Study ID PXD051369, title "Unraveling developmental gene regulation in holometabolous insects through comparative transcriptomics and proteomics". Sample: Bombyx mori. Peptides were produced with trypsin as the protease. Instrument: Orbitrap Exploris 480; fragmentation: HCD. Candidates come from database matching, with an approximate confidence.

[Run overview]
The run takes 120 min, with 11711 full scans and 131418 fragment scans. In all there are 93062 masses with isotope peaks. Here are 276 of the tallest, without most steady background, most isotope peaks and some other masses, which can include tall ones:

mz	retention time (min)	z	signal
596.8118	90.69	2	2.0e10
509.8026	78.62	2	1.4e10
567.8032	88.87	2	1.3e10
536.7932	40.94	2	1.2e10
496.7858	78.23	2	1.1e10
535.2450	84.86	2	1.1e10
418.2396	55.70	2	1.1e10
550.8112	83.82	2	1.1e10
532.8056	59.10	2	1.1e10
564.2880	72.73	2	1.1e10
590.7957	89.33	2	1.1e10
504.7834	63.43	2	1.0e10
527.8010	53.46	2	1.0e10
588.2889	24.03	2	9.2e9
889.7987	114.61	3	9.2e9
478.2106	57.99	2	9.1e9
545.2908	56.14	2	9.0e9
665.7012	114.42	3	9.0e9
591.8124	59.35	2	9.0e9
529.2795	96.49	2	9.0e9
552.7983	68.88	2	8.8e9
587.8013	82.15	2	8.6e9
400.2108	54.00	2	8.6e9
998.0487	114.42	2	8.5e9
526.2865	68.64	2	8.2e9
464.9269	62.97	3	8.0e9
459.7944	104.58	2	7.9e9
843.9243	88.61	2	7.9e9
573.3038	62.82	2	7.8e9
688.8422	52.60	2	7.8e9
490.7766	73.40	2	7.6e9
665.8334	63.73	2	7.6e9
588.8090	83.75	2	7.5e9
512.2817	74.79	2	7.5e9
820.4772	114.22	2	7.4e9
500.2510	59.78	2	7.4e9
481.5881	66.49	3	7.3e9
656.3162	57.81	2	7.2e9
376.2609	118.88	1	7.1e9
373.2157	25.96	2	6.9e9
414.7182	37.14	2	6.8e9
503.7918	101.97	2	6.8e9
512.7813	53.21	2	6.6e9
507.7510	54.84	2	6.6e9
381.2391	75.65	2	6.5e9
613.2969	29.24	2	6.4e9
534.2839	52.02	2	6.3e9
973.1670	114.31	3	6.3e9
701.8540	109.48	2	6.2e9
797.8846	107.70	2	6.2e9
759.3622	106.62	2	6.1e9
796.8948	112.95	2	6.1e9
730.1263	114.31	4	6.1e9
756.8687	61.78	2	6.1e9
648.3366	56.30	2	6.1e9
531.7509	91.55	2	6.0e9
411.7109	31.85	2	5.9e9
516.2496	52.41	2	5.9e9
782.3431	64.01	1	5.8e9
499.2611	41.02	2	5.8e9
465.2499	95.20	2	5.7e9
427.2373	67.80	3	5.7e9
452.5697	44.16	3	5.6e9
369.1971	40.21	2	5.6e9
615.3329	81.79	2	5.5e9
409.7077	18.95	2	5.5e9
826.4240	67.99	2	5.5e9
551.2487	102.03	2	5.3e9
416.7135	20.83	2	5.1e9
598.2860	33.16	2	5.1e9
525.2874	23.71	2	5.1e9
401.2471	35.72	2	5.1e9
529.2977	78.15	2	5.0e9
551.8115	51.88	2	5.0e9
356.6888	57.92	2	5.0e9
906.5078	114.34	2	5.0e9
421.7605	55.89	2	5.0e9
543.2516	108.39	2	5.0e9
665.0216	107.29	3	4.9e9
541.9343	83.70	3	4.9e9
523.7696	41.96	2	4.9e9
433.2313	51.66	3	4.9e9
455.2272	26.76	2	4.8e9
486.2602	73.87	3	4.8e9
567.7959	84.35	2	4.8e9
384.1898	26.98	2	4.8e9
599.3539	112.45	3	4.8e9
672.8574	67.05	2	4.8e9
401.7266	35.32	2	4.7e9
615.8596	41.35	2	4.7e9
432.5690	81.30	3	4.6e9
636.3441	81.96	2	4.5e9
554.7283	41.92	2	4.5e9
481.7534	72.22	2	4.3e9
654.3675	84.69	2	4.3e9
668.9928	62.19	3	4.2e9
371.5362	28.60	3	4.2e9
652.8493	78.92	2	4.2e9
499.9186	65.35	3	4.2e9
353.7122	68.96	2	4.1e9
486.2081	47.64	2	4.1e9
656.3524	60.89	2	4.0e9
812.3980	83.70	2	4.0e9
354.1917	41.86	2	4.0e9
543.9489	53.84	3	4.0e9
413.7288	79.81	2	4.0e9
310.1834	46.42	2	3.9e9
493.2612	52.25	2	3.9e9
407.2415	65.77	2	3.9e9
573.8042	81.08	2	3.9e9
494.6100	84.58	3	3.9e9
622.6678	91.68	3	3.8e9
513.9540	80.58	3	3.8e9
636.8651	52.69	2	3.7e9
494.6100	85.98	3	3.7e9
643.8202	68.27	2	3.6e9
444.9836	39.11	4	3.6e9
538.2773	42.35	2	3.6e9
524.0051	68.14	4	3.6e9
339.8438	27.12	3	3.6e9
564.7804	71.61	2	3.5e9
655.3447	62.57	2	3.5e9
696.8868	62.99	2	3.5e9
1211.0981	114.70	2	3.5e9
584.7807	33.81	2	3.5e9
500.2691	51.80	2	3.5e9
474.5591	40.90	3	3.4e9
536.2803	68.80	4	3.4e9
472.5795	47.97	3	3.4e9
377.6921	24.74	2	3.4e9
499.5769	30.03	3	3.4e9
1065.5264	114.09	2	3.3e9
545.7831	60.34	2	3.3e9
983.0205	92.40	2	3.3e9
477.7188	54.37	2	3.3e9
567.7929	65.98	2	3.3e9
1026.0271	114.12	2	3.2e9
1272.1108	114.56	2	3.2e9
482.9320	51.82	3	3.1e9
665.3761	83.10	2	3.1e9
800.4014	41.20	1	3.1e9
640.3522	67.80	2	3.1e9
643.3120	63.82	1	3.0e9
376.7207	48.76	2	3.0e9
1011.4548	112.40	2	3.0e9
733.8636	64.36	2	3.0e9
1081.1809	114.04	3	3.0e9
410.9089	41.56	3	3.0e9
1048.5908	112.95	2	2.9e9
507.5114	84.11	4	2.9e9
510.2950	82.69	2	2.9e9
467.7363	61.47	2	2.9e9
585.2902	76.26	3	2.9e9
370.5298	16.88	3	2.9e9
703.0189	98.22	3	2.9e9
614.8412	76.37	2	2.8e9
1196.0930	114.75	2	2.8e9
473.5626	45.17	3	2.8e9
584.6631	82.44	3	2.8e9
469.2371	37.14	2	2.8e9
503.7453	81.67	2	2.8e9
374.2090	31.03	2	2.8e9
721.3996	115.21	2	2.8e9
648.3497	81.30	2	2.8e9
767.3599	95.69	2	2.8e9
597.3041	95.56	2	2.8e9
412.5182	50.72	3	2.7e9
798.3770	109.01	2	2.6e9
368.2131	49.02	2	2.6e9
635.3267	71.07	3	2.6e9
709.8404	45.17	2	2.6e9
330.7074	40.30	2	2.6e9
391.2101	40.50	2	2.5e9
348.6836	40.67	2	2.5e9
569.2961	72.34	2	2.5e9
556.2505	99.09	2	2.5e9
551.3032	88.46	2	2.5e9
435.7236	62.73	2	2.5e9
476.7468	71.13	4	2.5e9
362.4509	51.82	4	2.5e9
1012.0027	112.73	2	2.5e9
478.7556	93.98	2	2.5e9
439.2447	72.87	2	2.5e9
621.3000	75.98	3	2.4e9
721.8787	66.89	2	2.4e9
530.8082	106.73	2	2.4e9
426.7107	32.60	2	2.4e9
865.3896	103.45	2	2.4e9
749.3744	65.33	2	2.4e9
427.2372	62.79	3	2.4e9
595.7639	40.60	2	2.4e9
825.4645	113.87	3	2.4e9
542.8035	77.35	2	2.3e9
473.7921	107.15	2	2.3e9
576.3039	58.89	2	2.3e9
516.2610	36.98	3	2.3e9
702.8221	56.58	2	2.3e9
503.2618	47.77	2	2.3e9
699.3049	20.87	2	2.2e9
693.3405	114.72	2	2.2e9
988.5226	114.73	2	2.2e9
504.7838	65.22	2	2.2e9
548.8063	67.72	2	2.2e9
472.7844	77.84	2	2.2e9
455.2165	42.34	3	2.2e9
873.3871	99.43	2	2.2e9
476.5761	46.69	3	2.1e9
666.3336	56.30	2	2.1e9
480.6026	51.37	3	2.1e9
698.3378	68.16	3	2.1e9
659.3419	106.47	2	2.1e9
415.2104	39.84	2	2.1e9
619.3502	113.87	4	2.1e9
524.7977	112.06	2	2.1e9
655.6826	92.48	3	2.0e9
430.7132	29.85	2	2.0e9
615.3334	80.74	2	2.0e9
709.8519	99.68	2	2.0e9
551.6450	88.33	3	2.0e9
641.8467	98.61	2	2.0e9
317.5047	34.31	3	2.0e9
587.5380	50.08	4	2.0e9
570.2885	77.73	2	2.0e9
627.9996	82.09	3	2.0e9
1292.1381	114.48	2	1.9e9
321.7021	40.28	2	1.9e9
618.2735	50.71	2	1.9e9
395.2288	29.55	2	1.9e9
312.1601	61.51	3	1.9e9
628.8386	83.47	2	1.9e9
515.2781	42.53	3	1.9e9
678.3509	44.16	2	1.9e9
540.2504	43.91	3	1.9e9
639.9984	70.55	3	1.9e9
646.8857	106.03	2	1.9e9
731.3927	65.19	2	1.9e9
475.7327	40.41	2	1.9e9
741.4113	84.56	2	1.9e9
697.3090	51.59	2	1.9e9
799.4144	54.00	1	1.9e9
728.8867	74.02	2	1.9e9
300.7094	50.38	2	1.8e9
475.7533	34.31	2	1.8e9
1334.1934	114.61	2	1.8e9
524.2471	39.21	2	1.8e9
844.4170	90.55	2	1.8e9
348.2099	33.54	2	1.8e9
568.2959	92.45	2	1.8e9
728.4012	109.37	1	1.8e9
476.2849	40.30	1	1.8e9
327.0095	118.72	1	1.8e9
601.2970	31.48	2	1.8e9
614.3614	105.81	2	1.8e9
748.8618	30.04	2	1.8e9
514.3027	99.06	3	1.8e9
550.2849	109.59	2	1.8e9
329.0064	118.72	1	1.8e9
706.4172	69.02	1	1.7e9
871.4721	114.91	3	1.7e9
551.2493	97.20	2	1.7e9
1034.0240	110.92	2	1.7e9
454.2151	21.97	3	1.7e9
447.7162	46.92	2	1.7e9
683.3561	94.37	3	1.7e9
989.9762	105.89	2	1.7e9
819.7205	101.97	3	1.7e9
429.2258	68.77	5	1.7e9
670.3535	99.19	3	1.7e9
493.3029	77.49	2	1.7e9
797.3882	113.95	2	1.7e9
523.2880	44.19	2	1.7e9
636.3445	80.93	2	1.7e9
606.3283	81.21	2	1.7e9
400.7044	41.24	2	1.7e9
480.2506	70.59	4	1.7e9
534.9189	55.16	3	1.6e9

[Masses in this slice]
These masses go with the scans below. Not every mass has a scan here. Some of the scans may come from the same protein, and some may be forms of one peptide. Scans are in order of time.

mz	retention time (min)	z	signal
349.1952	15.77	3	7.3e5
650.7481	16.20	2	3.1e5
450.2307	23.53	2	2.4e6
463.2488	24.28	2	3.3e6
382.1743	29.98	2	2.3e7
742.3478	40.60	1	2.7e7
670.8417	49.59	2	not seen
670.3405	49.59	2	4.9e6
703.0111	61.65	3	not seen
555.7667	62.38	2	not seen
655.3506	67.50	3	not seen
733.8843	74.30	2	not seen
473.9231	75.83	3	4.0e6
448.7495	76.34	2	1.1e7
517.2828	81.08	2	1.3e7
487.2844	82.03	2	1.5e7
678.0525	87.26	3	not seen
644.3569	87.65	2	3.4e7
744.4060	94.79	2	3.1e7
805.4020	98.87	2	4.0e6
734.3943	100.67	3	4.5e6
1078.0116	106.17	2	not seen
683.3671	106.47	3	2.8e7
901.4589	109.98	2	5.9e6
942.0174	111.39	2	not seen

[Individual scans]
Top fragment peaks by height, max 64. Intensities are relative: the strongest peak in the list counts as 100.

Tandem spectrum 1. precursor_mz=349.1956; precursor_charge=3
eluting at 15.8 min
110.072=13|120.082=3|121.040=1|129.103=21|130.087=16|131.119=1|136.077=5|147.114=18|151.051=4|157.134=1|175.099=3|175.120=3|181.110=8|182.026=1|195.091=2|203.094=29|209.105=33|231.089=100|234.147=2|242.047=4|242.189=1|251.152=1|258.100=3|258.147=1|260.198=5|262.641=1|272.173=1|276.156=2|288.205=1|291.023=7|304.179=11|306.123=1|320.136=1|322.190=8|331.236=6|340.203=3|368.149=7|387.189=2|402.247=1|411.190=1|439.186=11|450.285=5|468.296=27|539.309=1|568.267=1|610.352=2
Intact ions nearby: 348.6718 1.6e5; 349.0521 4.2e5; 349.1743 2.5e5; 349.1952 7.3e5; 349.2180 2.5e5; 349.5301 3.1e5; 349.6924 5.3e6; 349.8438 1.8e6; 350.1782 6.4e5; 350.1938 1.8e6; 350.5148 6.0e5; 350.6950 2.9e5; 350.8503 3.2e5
Labelled peaks: y1 +R (175.120), y3 +IN (402.247), y4 +H (539.309), y5 +A (610.352), immonium H (110.072)
Proposed peptides:
  LQGHAHINR | about even
From: non-specific serine/threonine protein kinase (A0A8R2ALS8), if the peptide is right

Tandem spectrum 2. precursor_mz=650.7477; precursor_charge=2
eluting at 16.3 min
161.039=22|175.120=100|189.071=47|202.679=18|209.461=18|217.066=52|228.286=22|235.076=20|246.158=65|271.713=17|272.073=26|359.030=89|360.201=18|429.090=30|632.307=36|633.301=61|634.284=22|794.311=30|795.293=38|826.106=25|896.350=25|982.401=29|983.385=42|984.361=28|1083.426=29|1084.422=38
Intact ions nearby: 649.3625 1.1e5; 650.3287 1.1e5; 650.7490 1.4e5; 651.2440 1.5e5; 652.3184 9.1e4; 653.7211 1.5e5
Labelled peaks: no ion series assigned
Proposed peptides: none found

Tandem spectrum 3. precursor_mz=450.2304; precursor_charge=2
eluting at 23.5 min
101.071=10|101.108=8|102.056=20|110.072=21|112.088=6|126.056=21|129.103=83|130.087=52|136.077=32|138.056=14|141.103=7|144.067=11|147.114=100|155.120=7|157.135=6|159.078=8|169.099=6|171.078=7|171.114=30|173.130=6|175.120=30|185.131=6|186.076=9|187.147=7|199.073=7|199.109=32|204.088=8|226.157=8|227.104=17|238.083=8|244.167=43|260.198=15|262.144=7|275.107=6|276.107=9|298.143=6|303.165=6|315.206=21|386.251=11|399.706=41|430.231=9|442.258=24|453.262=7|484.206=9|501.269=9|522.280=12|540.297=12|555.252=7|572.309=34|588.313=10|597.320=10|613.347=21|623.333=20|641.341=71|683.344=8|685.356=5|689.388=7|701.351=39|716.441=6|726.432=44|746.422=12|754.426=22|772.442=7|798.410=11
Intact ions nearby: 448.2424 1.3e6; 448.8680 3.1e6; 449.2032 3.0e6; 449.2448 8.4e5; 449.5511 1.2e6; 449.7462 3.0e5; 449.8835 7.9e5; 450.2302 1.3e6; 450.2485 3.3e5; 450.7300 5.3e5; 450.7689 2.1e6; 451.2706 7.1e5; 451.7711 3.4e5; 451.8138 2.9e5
Labelled peaks: y1 +K (147.114), y2 +P (244.167), y3 +A (315.206), y4 +D (430.231), y5 +A (501.269), y6 +A (572.309), y7 +E (701.351), y8 +P (798.410), y8^2+ (399.706), b2 +TP (199.109), y1-H2O (129.103), y1-NH3 (130.087), y2-H2O (226.157), y7-H2O (683.344), a2 (171.114), PEA internal (298.143), PEAAD internal (484.206), immonium K (101.108), immonium E (102.056)
Proposed peptides:
  TPEAADAPK | almost certain
From: Uncharacterized protein (778506, A0A8R2GCP9)

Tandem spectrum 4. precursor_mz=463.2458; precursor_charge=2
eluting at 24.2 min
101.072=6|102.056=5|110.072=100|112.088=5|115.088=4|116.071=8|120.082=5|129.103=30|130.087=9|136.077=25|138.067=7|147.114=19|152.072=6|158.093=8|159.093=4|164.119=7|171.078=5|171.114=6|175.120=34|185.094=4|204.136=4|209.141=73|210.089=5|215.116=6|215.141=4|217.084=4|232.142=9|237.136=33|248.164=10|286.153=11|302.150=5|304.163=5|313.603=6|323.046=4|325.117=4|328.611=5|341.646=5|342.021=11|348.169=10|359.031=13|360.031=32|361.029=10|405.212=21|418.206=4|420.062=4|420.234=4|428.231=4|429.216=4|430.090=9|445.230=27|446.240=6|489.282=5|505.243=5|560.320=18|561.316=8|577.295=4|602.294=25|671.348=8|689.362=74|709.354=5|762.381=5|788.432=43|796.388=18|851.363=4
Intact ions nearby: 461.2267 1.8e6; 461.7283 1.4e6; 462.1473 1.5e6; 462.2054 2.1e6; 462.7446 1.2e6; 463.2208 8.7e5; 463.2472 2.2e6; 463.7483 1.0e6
Labelled peaks: y1 +R (175.120), y5 (489.282), y6 +A (560.320), y7 +E (689.362), y8 +V (788.432), b2 +HV (237.136), b6^2+ (304.163), y1-NH3 (158.093), y3-NH3 (302.150), y7-H2O (671.348), b3-H2O (348.169), a2 (209.141), GL internal (171.114), immonium E (102.056), immonium H (110.072), immonium R-NH3 (112.088)
Proposed peptides:
  HVEAGLGSR | highly likely
From: Dynamin-type G domain-containing protein (101737843, A0A8R2HSM9)

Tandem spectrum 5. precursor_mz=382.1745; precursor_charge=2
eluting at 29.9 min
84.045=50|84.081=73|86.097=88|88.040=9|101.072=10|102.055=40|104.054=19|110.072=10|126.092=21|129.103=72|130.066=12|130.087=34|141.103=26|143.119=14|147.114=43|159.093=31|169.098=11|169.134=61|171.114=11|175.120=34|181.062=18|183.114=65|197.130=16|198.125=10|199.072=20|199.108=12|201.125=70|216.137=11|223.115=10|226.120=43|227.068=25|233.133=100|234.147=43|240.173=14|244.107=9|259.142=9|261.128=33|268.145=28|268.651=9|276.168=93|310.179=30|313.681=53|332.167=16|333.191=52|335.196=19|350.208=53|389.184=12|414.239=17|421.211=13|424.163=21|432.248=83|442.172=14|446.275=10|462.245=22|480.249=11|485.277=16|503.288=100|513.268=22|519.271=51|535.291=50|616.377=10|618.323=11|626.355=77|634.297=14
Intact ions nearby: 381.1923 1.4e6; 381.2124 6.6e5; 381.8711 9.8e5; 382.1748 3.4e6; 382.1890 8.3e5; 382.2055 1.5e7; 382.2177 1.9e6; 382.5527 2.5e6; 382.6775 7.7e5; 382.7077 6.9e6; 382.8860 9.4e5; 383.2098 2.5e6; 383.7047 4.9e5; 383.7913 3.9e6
Labelled peaks: no ion series assigned
Proposed peptides: unknown

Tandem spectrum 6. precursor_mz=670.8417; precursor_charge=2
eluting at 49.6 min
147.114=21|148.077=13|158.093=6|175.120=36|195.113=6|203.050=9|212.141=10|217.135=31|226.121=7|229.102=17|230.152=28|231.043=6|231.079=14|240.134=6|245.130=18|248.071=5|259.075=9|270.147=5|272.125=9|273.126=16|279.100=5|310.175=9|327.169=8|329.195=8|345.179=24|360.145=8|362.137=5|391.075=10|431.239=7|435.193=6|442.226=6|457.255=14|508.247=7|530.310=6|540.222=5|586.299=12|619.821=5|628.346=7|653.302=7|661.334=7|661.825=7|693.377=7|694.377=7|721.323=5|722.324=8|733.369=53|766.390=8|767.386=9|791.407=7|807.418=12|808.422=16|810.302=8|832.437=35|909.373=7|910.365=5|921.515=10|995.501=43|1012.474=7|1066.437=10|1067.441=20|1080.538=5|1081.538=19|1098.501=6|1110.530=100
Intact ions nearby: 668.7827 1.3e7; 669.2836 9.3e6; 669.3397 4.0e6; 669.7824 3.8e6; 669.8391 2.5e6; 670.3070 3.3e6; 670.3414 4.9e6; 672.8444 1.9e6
Labelled peaks: y1 +R (175.120), y3 +GP (329.195), y4 +Q (457.255), y5 +E (586.299), y6 +F (733.369), y7 +V (832.437), y8 +Y (995.501), y9 +D (1110.530), y10^2+ +K (619.821), b2 +TK (230.152), b3 +D (345.179), b4 +Y (508.247), y1-NH3 (158.093), b2-H2O (212.141), b3-H2O (327.169), p-H2O^2+ (661.334), p-NH3^2+ (661.825), DY internal (279.100)
Proposed peptides:
  TKDYVFEQGPR via the M+1 peak | almost certain
From: Protoporphyrinogen oxidase (A0A8R2QV27)

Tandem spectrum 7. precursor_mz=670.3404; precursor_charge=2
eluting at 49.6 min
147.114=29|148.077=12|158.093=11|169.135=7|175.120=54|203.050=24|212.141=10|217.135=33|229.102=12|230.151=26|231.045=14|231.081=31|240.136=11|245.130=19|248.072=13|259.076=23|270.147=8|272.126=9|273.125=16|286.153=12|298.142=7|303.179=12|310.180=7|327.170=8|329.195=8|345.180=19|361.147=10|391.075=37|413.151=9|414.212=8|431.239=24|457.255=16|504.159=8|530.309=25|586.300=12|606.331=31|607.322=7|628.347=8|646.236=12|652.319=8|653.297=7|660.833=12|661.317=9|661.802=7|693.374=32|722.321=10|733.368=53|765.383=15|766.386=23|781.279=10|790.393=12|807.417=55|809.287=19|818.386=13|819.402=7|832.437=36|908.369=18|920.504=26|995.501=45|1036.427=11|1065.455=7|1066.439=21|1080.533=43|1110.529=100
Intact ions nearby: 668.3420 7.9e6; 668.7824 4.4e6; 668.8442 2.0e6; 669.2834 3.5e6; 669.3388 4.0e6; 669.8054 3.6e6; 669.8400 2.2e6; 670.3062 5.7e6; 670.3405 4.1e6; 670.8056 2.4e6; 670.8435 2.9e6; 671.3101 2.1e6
Labelled peaks: y1 +R (175.120), y3 +GP (329.195), y4 +Q (457.255), y5 +E (586.300), y6 +F (733.368), y7 +V (832.437), y8 +Y (995.501), y9 +D (1110.529), b2 +TK (230.151), b3 +D (345.180), y1-NH3 (158.093), b2-H2O (212.141), b3-H2O (327.170)
Proposed peptides:
  TKDYVFEQGPR | almost certain
From: Protoporphyrinogen oxidase (A0A8R2QV27)

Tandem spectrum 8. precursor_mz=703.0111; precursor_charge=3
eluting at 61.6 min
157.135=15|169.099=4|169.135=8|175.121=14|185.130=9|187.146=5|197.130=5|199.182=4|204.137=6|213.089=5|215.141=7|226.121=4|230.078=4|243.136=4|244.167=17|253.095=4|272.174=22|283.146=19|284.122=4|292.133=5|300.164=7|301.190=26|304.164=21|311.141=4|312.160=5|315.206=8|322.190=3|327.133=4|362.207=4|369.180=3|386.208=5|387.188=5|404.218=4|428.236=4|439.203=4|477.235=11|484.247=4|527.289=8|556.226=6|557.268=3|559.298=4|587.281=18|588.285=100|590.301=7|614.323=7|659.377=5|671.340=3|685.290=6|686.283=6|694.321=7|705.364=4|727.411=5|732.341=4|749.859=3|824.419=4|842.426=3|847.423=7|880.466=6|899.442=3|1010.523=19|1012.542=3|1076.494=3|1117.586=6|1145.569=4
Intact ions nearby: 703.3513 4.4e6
Labelled peaks: y2 +PK (244.167), y3 +A (315.206), y5 +PD (527.289), y6 +S (614.323), y7 +I (727.411), y8 +D (842.426), y10 +PA (1010.523), y16^2+ (847.423), b2 +LA (185.130), y8-H2O (824.419), a2 (157.135)
Proposed peptides:
  LADNPVDEDKPADISPDAPK | highly likely
From: Uncharacterized protein (778506, A0A8R2GCP9)

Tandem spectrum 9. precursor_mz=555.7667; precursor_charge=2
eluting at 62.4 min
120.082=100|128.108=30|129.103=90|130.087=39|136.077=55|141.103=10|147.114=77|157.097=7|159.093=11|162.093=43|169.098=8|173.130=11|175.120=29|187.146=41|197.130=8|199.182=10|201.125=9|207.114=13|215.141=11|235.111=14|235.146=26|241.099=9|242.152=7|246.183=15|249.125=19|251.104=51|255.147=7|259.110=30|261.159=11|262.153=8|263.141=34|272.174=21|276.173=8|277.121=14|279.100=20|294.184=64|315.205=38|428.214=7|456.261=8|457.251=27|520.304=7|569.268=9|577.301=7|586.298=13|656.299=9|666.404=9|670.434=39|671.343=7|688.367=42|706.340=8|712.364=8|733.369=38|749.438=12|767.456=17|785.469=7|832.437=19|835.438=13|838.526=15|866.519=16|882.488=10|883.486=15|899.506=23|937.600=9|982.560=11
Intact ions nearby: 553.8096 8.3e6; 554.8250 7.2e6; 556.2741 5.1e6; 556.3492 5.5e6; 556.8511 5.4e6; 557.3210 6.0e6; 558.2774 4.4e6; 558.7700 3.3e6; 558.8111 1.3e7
Against scan 7, this peptide measures about 229.15 Da lighter. Recurring here: scan 7's y1, y4, y5, y6 and y7.
Labelled peaks: y1 +R (175.120), y2 +P (272.174), y4 +QG (457.251), y5 +E (586.298), y6 +F (733.369), y7 +V (832.437), b2 +DY (279.100), y2-NH3 (255.147), y5-NH3 (569.268), a2 (251.104), immonium F (120.082), immonium Y (136.077)
Proposed peptides:
  DYVFEQGPR | almost certain
From: Protoporphyrinogen oxidase (A0A8R2QV27)

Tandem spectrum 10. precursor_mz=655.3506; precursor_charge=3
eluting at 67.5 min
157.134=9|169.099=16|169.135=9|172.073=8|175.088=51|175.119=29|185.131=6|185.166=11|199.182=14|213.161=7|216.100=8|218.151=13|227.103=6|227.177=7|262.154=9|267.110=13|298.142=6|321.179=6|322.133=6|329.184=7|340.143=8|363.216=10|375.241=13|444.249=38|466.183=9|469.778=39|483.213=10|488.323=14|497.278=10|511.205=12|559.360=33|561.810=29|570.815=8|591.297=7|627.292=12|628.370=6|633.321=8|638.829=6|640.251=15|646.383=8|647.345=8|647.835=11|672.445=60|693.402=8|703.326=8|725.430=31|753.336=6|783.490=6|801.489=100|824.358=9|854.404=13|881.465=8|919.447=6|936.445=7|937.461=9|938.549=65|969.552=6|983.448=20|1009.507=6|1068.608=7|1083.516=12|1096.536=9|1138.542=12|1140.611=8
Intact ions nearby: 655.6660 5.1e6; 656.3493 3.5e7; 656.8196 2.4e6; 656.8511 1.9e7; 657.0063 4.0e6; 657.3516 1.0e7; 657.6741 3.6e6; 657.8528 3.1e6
Labelled peaks: y2 +AK (218.151), y4 +PE (444.249), y6 +AI (628.370), y7 +P (725.430), y7^2+ (363.216), b3 +KAE (329.184), b5 +PA (497.278), b7 +PV (693.402), b10 +SND (1009.507), b11 +E (1138.542)
Proposed peptides:
  KAEPAPVSNDEVPAIPEAK via the M+2 peak | highly likely
From: Uncharacterized protein (778506, A0A8R2GCP9)

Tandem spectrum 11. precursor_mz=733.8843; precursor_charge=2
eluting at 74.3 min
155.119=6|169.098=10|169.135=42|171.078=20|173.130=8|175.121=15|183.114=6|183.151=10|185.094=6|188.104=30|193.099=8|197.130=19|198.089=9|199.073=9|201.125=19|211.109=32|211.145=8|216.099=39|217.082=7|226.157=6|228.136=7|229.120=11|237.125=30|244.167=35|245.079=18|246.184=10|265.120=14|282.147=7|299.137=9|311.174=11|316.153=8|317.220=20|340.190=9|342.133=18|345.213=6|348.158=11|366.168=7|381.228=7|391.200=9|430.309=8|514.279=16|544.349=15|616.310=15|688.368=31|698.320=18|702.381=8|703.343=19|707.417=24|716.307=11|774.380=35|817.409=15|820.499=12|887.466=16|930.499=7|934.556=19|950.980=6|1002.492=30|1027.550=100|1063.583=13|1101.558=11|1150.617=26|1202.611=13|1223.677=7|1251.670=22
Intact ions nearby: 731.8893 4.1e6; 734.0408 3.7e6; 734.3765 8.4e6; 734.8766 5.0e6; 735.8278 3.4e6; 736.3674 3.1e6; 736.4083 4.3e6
Labelled peaks: y2 +VK (246.184), y3 +A (317.220), y4 +I (430.309), y5 +N (544.349), y6 +Y (707.417), y7 +L (820.499), y9 +EN (1063.583), y10 +S (1150.617), y11 +T (1251.670), b2 +NT (216.099), b2-H2O (198.089), b2-NH3 (199.073), b3-H2O (299.137), a2 (188.104), NLY internal (391.200)
Proposed peptides:
  NTTSENLYNIAVK | almost certain
From: Protoporphyrinogen oxidase (A0A8R2QV27)
Likely co-fragmented peptide: TYTVDIASPSGEAR (2+, m/z 733.86): y1 (175.121), b2 (265.120), b3 (366.168), y6 (616.310), y7 (703.343), y8 (774.380), y9 (887.466), y10 (1002.492), y11 (1101.558), y12 (1202.611)

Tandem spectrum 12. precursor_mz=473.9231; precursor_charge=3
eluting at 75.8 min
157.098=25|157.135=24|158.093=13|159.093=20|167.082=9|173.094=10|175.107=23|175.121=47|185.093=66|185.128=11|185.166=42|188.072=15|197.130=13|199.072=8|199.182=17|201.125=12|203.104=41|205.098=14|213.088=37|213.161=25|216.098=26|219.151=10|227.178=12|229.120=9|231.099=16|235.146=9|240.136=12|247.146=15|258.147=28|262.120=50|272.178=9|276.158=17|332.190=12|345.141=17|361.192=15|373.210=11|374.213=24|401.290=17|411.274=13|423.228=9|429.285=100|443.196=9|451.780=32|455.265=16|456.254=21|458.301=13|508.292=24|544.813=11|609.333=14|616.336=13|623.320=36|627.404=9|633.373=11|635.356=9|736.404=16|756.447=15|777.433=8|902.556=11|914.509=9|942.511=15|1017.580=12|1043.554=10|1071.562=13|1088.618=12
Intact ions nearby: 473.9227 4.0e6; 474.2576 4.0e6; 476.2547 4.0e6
Labelled peaks: y2 +EK (276.158), y3 +F (423.228), y5 +PL (633.373), y7 +LR (902.556), y7^2+ (451.780), y8 +D (1017.580), y9 +A (1088.618), y9^2+ (544.813), y10^2+ +E (609.333), b2 +TT (203.104), y2-H2O (258.147), y5-NH3 (616.336), b2-H2O (185.093), a2 (175.107)
Proposed peptides:
  TTEADLRPLFEK | almost certain
From: Lark-PA (lark, Q5I7M6)

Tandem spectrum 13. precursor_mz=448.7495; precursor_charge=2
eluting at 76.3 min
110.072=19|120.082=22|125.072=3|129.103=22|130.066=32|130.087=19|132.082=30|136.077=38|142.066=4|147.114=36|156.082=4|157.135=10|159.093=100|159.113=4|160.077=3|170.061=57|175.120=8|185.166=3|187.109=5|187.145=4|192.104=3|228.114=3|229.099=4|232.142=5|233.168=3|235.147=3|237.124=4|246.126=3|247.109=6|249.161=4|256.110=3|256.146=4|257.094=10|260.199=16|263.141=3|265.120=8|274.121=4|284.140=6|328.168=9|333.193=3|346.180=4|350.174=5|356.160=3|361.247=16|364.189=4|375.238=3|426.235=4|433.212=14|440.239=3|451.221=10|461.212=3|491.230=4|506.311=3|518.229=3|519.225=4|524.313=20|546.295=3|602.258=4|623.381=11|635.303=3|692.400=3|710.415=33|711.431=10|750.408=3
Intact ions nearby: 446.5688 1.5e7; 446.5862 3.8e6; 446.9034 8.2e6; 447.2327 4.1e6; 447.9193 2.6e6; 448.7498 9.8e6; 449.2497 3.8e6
Labelled peaks: y1 +K (147.114), y2 +I (260.199), y3 +T (361.247), y4 +Y (524.313), y5 +V (623.381), y6 +S (710.415), b2 +WS (274.121), y1-H2O (129.103), y1-NH3 (130.087), y6-H2O (692.400), b2-H2O (256.110), a2 (246.126), p-NH3^2+ (440.239), SV-CO internal (159.113), SV internal (187.109), VY-CO internal (235.147), YT-CO internal (237.124), YT-H2O internal (247.109), VY internal (263.141), YT internal (265.120), VYT-H2O internal (346.180), SVY internal (350.174), VYT internal (364.189), SVYT internal (451.221), immonium Y (136.077), immonium W (159.093)
Proposed peptides:
  WSVYTIK | almost certain
From: Protoporphyrinogen oxidase (A0A8R2QV27)

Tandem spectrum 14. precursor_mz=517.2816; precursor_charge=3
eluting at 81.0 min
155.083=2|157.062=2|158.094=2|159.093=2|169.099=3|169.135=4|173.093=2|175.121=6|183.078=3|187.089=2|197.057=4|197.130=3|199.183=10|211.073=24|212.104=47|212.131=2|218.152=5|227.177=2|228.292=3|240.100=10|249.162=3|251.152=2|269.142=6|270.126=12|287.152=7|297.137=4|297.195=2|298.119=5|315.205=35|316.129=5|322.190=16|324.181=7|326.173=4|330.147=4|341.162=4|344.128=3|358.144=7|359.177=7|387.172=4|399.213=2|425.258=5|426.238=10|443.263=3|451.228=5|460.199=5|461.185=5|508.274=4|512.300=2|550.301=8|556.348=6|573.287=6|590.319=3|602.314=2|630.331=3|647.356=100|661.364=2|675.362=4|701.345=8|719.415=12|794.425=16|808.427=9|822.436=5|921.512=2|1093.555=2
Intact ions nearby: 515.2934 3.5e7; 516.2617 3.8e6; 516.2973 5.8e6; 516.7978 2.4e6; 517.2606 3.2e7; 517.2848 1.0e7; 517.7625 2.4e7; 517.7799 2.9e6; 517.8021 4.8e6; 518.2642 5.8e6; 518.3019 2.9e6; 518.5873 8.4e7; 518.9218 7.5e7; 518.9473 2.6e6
Labelled peaks: no ion series assigned
Proposed peptides: unidentified

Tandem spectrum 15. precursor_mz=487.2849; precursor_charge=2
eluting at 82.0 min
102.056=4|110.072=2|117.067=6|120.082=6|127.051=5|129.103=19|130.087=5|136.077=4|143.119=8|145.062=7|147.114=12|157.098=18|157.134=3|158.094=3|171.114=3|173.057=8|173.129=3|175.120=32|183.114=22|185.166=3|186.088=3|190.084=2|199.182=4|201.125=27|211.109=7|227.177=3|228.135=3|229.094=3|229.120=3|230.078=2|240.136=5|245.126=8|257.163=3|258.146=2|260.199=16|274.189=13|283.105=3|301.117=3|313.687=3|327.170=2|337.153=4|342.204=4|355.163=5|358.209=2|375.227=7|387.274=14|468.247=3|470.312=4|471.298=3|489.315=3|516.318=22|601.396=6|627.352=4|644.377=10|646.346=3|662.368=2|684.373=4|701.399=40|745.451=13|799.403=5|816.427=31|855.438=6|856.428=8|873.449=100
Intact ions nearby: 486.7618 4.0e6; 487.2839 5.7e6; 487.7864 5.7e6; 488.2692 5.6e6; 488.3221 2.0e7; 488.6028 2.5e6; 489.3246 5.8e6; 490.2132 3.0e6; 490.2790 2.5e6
Labelled peaks: y1 +K (147.114), y2 +I (260.199), y3 +D (375.227), y5 +IL (601.396), y7 +GS (745.451), b2 +EV (229.120), y1-H2O (129.103), y1-NH3 (130.087), b2-H2O (211.109), b4-H2O (355.163), b5-H2O (468.247), a1 (102.056), a2 (201.125), a3 (258.146)
Proposed peptides:
  EVGSILDIK | highly likely
From: Protoporphyrinogen oxidase (A0A8R2QV27)

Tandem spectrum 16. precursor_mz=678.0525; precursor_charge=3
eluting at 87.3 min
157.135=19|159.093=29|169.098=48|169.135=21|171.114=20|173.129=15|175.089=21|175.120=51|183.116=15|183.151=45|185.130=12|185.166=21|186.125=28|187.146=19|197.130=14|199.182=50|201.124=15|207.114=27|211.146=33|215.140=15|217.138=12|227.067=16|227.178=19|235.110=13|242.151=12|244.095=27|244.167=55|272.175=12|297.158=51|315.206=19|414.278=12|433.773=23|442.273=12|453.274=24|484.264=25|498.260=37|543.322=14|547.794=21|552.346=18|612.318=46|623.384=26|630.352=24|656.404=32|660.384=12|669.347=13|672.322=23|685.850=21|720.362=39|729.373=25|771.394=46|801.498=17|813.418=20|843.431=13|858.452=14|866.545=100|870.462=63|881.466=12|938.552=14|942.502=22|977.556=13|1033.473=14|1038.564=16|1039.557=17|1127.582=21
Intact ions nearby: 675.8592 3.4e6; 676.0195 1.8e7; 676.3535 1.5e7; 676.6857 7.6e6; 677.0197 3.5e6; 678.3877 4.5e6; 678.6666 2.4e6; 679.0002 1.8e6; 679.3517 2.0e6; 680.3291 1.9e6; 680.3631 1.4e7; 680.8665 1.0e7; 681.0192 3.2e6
Labelled peaks: y2 +PK (244.167), y3 +A (315.206), y4 +V (414.278), y5 +E (543.322), y6 +L (656.404), y8 +PI (866.545), y8^2+ (433.773), b2 +VA (171.114), b6 (672.322), b7 +V (771.394), b8 +V (870.462), b9^2+ +P (484.264), b10 +A (1038.564), y9-NH3 (977.556), PAQ internal (297.158), KDVV internal (442.273), PILE internal (453.274), PILEV internal (552.346), PILEVA internal (623.384)
Proposed peptides:
  VAEEKDVVPAQPILEVAPK | almost certain
From: Uncharacterized protein (778506, A0A8R2GCP9)

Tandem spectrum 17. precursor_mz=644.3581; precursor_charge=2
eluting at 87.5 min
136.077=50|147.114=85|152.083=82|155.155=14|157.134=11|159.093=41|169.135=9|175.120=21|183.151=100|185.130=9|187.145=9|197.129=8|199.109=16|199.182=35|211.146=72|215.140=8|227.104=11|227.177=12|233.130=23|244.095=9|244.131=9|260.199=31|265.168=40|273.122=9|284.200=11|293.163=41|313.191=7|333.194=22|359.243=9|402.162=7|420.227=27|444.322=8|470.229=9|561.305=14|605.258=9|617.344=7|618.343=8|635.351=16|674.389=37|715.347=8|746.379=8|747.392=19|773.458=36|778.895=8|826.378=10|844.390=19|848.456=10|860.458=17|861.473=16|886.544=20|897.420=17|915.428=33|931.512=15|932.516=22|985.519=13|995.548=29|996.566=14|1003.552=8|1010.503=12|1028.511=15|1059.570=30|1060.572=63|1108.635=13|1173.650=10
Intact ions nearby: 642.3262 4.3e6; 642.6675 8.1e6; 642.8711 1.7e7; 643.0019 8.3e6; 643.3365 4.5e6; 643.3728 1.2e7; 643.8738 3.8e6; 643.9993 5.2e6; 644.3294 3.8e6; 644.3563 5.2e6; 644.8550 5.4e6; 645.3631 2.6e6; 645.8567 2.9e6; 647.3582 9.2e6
Labelled peaks: y1 +R (175.120), y3 +LA (359.243), y5 +SD (561.305), y6 +L (674.389), y7 +V (773.458), y8 +L (886.544), b3 +TGN (273.122), b4 +E (402.162), p-H2O^2+ (635.351)
Proposed peptides:
  TGNELVLSDLAR | highly likely
From: Protoporphyrinogen oxidase (A0A8R2QV27)

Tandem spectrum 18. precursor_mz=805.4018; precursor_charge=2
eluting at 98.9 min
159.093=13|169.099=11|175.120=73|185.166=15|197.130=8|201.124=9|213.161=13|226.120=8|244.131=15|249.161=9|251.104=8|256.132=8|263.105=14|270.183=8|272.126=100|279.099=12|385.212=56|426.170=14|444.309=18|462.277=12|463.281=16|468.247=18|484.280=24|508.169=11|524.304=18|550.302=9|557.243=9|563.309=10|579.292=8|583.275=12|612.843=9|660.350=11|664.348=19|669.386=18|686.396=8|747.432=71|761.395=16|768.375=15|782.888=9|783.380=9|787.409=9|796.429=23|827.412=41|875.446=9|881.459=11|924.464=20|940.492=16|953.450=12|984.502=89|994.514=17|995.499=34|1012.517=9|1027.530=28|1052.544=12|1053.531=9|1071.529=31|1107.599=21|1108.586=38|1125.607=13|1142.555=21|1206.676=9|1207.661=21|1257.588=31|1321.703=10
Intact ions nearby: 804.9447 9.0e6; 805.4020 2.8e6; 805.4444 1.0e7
Labelled peaks: y1 +R (175.120), y4 +FVE (550.302), y5 +N (664.348), y6 +Y (827.412), y7 +I (940.492), y8 +S (1027.530), y9 +D (1142.555), y10 +D (1257.588), b4 (468.247), b5 +D (583.275), a2 (197.130)
Proposed peptides:
  [Gln->pyro-Glu]-QLKDDSIYNFVER | almost certain
From: Protoporphyrinogen oxidase (A0A8R2QV27)
Likely co-fragmented peptide: FDYIFYTGGTNVGR (2+, m/z 805.39): b2 (263.105), b3 (426.170), y7 (660.350), y8 (761.395), y9 (924.464), y10 (1071.529)

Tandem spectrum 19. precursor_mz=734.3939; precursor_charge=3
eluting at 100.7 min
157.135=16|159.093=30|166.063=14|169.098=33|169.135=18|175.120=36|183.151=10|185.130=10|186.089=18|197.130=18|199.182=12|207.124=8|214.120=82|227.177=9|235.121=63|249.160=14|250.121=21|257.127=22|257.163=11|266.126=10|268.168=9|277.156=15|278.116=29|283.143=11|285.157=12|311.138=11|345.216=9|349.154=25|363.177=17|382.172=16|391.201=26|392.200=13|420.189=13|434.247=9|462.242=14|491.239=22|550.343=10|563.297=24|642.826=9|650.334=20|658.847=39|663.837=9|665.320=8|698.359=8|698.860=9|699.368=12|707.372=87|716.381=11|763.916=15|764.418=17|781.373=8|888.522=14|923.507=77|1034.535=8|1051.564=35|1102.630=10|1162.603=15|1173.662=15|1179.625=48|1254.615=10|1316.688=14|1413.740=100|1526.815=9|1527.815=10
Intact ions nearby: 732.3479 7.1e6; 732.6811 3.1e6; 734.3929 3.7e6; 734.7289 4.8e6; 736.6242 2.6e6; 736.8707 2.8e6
Labelled peaks: y1 +R (175.120), y4 +VLY (550.343), y7 +PFE (923.507), y8 +Q (1051.564), y9 +Q (1179.625), y10 +H (1316.688), y10^2+ (658.847), y11 +P (1413.740), y11^2+ (707.372), y12 +I (1526.815), y12^2+ (763.916), b3 +AAA (214.120), b4 +A (285.157), y3-NH3 (434.247), y8-NH3 (1034.535), y9-NH3 (1162.603), y10-NH3^2+ (650.334), y11-NH3^2+ (698.860), b5-NH3 (382.172), a4 (257.163), AN internal (186.089), II-CO internal (199.182), PH-CO internal (207.124), II internal (227.177), PH internal (235.121), YI-CO internal (249.160), NY-CO internal (250.121), QQ internal (257.127), HQ internal (266.126), YI internal (277.156), NY internal (278.116), ANY internal (349.154), NYI internal (391.201), AANY internal (420.189), ANYI internal (462.242), PHQQ internal (491.239), y11-NH3^2+ M+1 (699.368), y12^2+ M+1 (764.418), y12 M+1 (1527.815)
Proposed peptides:
  AAAANYIIPHQQPFEVLYR | almost certain
From: Dynamin-type G domain-containing protein (101737843, A0A8R2HSM9)

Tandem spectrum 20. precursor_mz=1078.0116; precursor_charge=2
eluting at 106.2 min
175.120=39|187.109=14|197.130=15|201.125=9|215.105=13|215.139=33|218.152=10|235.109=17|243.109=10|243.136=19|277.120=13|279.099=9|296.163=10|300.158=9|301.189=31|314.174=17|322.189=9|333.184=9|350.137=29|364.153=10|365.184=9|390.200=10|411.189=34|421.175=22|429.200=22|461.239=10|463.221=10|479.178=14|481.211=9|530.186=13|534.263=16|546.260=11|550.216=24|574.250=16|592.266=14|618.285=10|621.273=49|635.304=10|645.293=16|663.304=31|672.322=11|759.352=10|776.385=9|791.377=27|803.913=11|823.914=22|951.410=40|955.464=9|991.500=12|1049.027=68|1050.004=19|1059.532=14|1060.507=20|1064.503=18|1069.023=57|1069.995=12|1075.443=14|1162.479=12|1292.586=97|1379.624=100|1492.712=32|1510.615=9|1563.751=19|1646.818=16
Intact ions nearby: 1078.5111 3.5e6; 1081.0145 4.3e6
Labelled peaks: y2 +AK (218.152), y3 +D (333.184), y4 +G (390.200), y5 +A (461.239), y6 +C[Carbamidomethyl] (621.273), y8 +GI (791.377), y9 +C[Carbamidomethyl] (951.410), y10 +I (1064.503), y12 +PM (1292.586), y13 +S (1379.624), y14 +I (1492.712), y15 +A (1563.751), b2 +EI (243.136), b3 +A (314.174), b4 +D (429.200), b5 +Y (592.266), b6 +A (663.304), b7 +I (776.385), y2-NH3 (201.125), b3-H2O (296.163), b4-H2O (411.189), b5-H2O (574.250), b6-H2O (645.293), a2 (215.139), a6 (635.304), YA internal (235.109), DY internal (279.099), IAD internal (300.158), ADY internal (350.137), ADYA internal (421.175), IADY internal (463.221), PMIC[Carbamidomethyl]GI internal (672.322)
Proposed peptides:
  EIADYAISPMIC[Carbamidomethyl]GIC[Carbamidomethyl]AGDAK | highly likely
From: Protoporphyrinogen oxidase (A0A8R2QV27)

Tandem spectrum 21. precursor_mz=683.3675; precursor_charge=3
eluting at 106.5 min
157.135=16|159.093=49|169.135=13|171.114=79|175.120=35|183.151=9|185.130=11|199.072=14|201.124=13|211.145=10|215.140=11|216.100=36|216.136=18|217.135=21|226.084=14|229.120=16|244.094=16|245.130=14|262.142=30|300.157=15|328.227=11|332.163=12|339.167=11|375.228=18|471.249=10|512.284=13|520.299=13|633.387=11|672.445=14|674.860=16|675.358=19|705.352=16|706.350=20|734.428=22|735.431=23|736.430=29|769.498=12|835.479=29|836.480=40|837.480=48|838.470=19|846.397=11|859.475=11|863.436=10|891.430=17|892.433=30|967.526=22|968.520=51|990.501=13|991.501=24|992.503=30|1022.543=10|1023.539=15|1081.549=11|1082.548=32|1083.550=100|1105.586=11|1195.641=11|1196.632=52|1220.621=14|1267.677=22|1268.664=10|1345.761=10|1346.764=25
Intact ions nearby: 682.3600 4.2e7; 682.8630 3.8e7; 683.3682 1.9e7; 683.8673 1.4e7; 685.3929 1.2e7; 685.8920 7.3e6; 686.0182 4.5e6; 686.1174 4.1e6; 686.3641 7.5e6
Labelled peaks: y3 +DLK (375.228), y4 +H (512.284), y5 +Y (675.358), y7 +AL (859.475), y8 +Y (1022.543), y11 +PLI (1345.761), y16^2+ (967.526), b2 +NE (244.094), b2-H2O (226.084), a2 (216.100)
Proposed peptides:
  NEPFSKPLIYALYHDLK | highly likely
From: Protoporphyrinogen oxidase (A0A8R2QV27)

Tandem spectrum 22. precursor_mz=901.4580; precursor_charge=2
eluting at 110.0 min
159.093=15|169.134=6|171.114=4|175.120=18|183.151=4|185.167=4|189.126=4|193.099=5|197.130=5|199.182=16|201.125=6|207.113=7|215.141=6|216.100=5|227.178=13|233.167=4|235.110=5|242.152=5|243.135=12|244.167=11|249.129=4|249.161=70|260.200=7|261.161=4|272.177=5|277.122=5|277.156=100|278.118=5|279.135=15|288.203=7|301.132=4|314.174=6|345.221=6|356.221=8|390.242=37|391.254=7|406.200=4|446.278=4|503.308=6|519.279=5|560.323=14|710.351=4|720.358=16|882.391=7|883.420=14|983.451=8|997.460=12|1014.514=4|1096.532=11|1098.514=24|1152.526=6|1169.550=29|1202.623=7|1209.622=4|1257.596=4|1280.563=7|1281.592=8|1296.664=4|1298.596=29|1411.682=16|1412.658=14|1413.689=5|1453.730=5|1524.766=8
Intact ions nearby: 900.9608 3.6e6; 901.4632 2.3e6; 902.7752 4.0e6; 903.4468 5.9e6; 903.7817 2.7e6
Labelled peaks: y2 +IK (260.200), y3 +W (446.278), y4 +G (503.308), y5 +G (560.323), y6 +C[Carbamidomethyl] (720.358), y7 +Y (883.420), y8 +N (997.460), y9 +T (1098.514), y10 +A (1169.550), y12 +LE (1411.682), y13 +L (1524.766), b2 +LY (277.156), b3 +L (390.242), y10-NH3 (1152.526), b11-NH3 (1281.592), a2 (249.161), LL-CO internal (199.182), LE-CO internal (215.141), TN internal (216.100), LL internal (227.178), LE internal (243.135), NY internal (278.118), GGW internal (301.132), LEA internal (314.174), LLE internal (356.221), immonium W (159.093)
Proposed peptides:
  LYLLEATNYC[Carbamidomethyl]GGWIK via the M+1 peak | almost certain
From: Protoporphyrinogen oxidase (A0A8R2QV27)

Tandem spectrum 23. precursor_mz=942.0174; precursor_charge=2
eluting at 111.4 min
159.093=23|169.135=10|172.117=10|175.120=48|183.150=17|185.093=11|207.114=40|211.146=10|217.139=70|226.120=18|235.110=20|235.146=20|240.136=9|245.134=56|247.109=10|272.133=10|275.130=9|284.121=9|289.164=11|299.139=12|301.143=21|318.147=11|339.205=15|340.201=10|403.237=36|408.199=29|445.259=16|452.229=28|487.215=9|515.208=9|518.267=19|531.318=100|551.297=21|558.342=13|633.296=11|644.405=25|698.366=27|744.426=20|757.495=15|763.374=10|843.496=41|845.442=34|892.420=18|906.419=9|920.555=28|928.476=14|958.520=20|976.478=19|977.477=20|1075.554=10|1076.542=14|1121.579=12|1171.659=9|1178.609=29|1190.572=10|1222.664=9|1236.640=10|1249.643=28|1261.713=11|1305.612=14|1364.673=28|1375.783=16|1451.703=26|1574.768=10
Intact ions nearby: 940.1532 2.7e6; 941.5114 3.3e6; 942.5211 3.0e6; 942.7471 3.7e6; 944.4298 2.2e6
Labelled peaks: y5 (531.318), y6 +L (644.405), y7 +L (757.495), y8 +Y (920.555), y11 +NNL (1261.713), y12 +N (1375.783), b2 +MI (245.134), b3 +Y (408.199), a2 (217.139)
Proposed peptides:
  MIYVNNNLYLLPSSLK via the M+1 peak | almost certain
From: Protoporphyrinogen oxidase (A0A8R2QV27)

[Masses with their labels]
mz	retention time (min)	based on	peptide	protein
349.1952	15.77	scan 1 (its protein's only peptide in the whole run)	LQGHAHINR (uncertain)	non-specific serine/threonine protein kinase (A0A8R2ALS8), if the peptide is right (rests on one peptide)
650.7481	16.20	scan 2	not assigned	-
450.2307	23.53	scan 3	TPEAADAPK	Uncharacterized protein (A0A8R2GCP9)
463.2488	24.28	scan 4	HVEAGLGSR	Dynamin-type G domain-containing protein (A0A8R2HSM9)
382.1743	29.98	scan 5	not assigned	-
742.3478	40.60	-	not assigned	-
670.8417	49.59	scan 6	TKDYVFEQGPR via the M+1 peak	Protoporphyrinogen oxidase (A0A8R2QV27)
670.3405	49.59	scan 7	TKDYVFEQGPR	Protoporphyrinogen oxidase (A0A8R2QV27)
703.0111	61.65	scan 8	LADNPVDEDKPADISPDAPK	Uncharacterized protein (A0A8R2GCP9)
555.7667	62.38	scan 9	DYVFEQGPR	Protoporphyrinogen oxidase (A0A8R2QV27)
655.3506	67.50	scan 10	KAEPAPVSNDEVPAIPEAK via the M+2 peak	Uncharacterized protein (A0A8R2GCP9)
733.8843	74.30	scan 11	NTTSENLYNIAVK	Protoporphyrinogen oxidase (A0A8R2QV27)
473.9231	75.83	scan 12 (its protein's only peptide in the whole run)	TTEADLRPLFEK	lark (rests on one peptide)
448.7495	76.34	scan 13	WSVYTIK	Protoporphyrinogen oxidase (A0A8R2QV27)
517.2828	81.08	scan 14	not assigned	-
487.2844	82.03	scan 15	EVGSILDIK	Protoporphyrinogen oxidase (A0A8R2QV27)
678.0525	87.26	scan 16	VAEEKDVVPAQPILEVAPK	Uncharacterized protein (A0A8R2GCP9)
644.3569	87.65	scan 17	TGNELVLSDLAR	Protoporphyrinogen oxidase (A0A8R2QV27)
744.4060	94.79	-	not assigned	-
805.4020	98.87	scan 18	[Gln->pyro-Glu]-QLKDDSIYNFVER	Protoporphyrinogen oxidase (A0A8R2QV27)
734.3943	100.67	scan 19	AAAANYIIPHQQPFEVLYR	Dynamin-type G domain-containing protein (A0A8R2HSM9)
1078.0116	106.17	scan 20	EIADYAISPMIC[Carbamidomethyl]GIC[Carbamidomethyl]AGDAK	Protoporphyrinogen oxidase (A0A8R2QV27)
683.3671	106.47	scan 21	NEPFSKPLIYALYHDLK	Protoporphyrinogen oxidase (A0A8R2QV27)
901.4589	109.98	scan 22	LYLLEATNYC[Carbamidomethyl]GGWIK via the M+1 peak	Protoporphyrinogen oxidase (A0A8R2QV27)
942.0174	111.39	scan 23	MIYVNNNLYLLPSSLK via the M+1 peak	Protoporphyrinogen oxidase (A0A8R2QV27)

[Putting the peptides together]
- Scans 3, 8, 10 and 16: 4 peptides of Uncharacterized protein (778506, A0A8R2GCP9). These scans cover residues 39-57, 75-93 and 206-234 of its 292 residues.
- Scans 4 and 19: 2 peptides of Dynamin-type G domain-containing protein (101737843, A0A8R2HSM9). These scans cover residues 474-482 and 516-534 of its 766 residues.
- Scans 6, 7, 9, 11, 13, 15, 17, 18, 20, 21, 22 and 23: 11 peptides of Protoporphyrinogen oxidase (A0A8R2QV27). These scans cover residues 31-45, 49-59, 98-113, 119-135, 140-152, 157-176, 210-221, 228-234 and 383-404 of its 455 residues.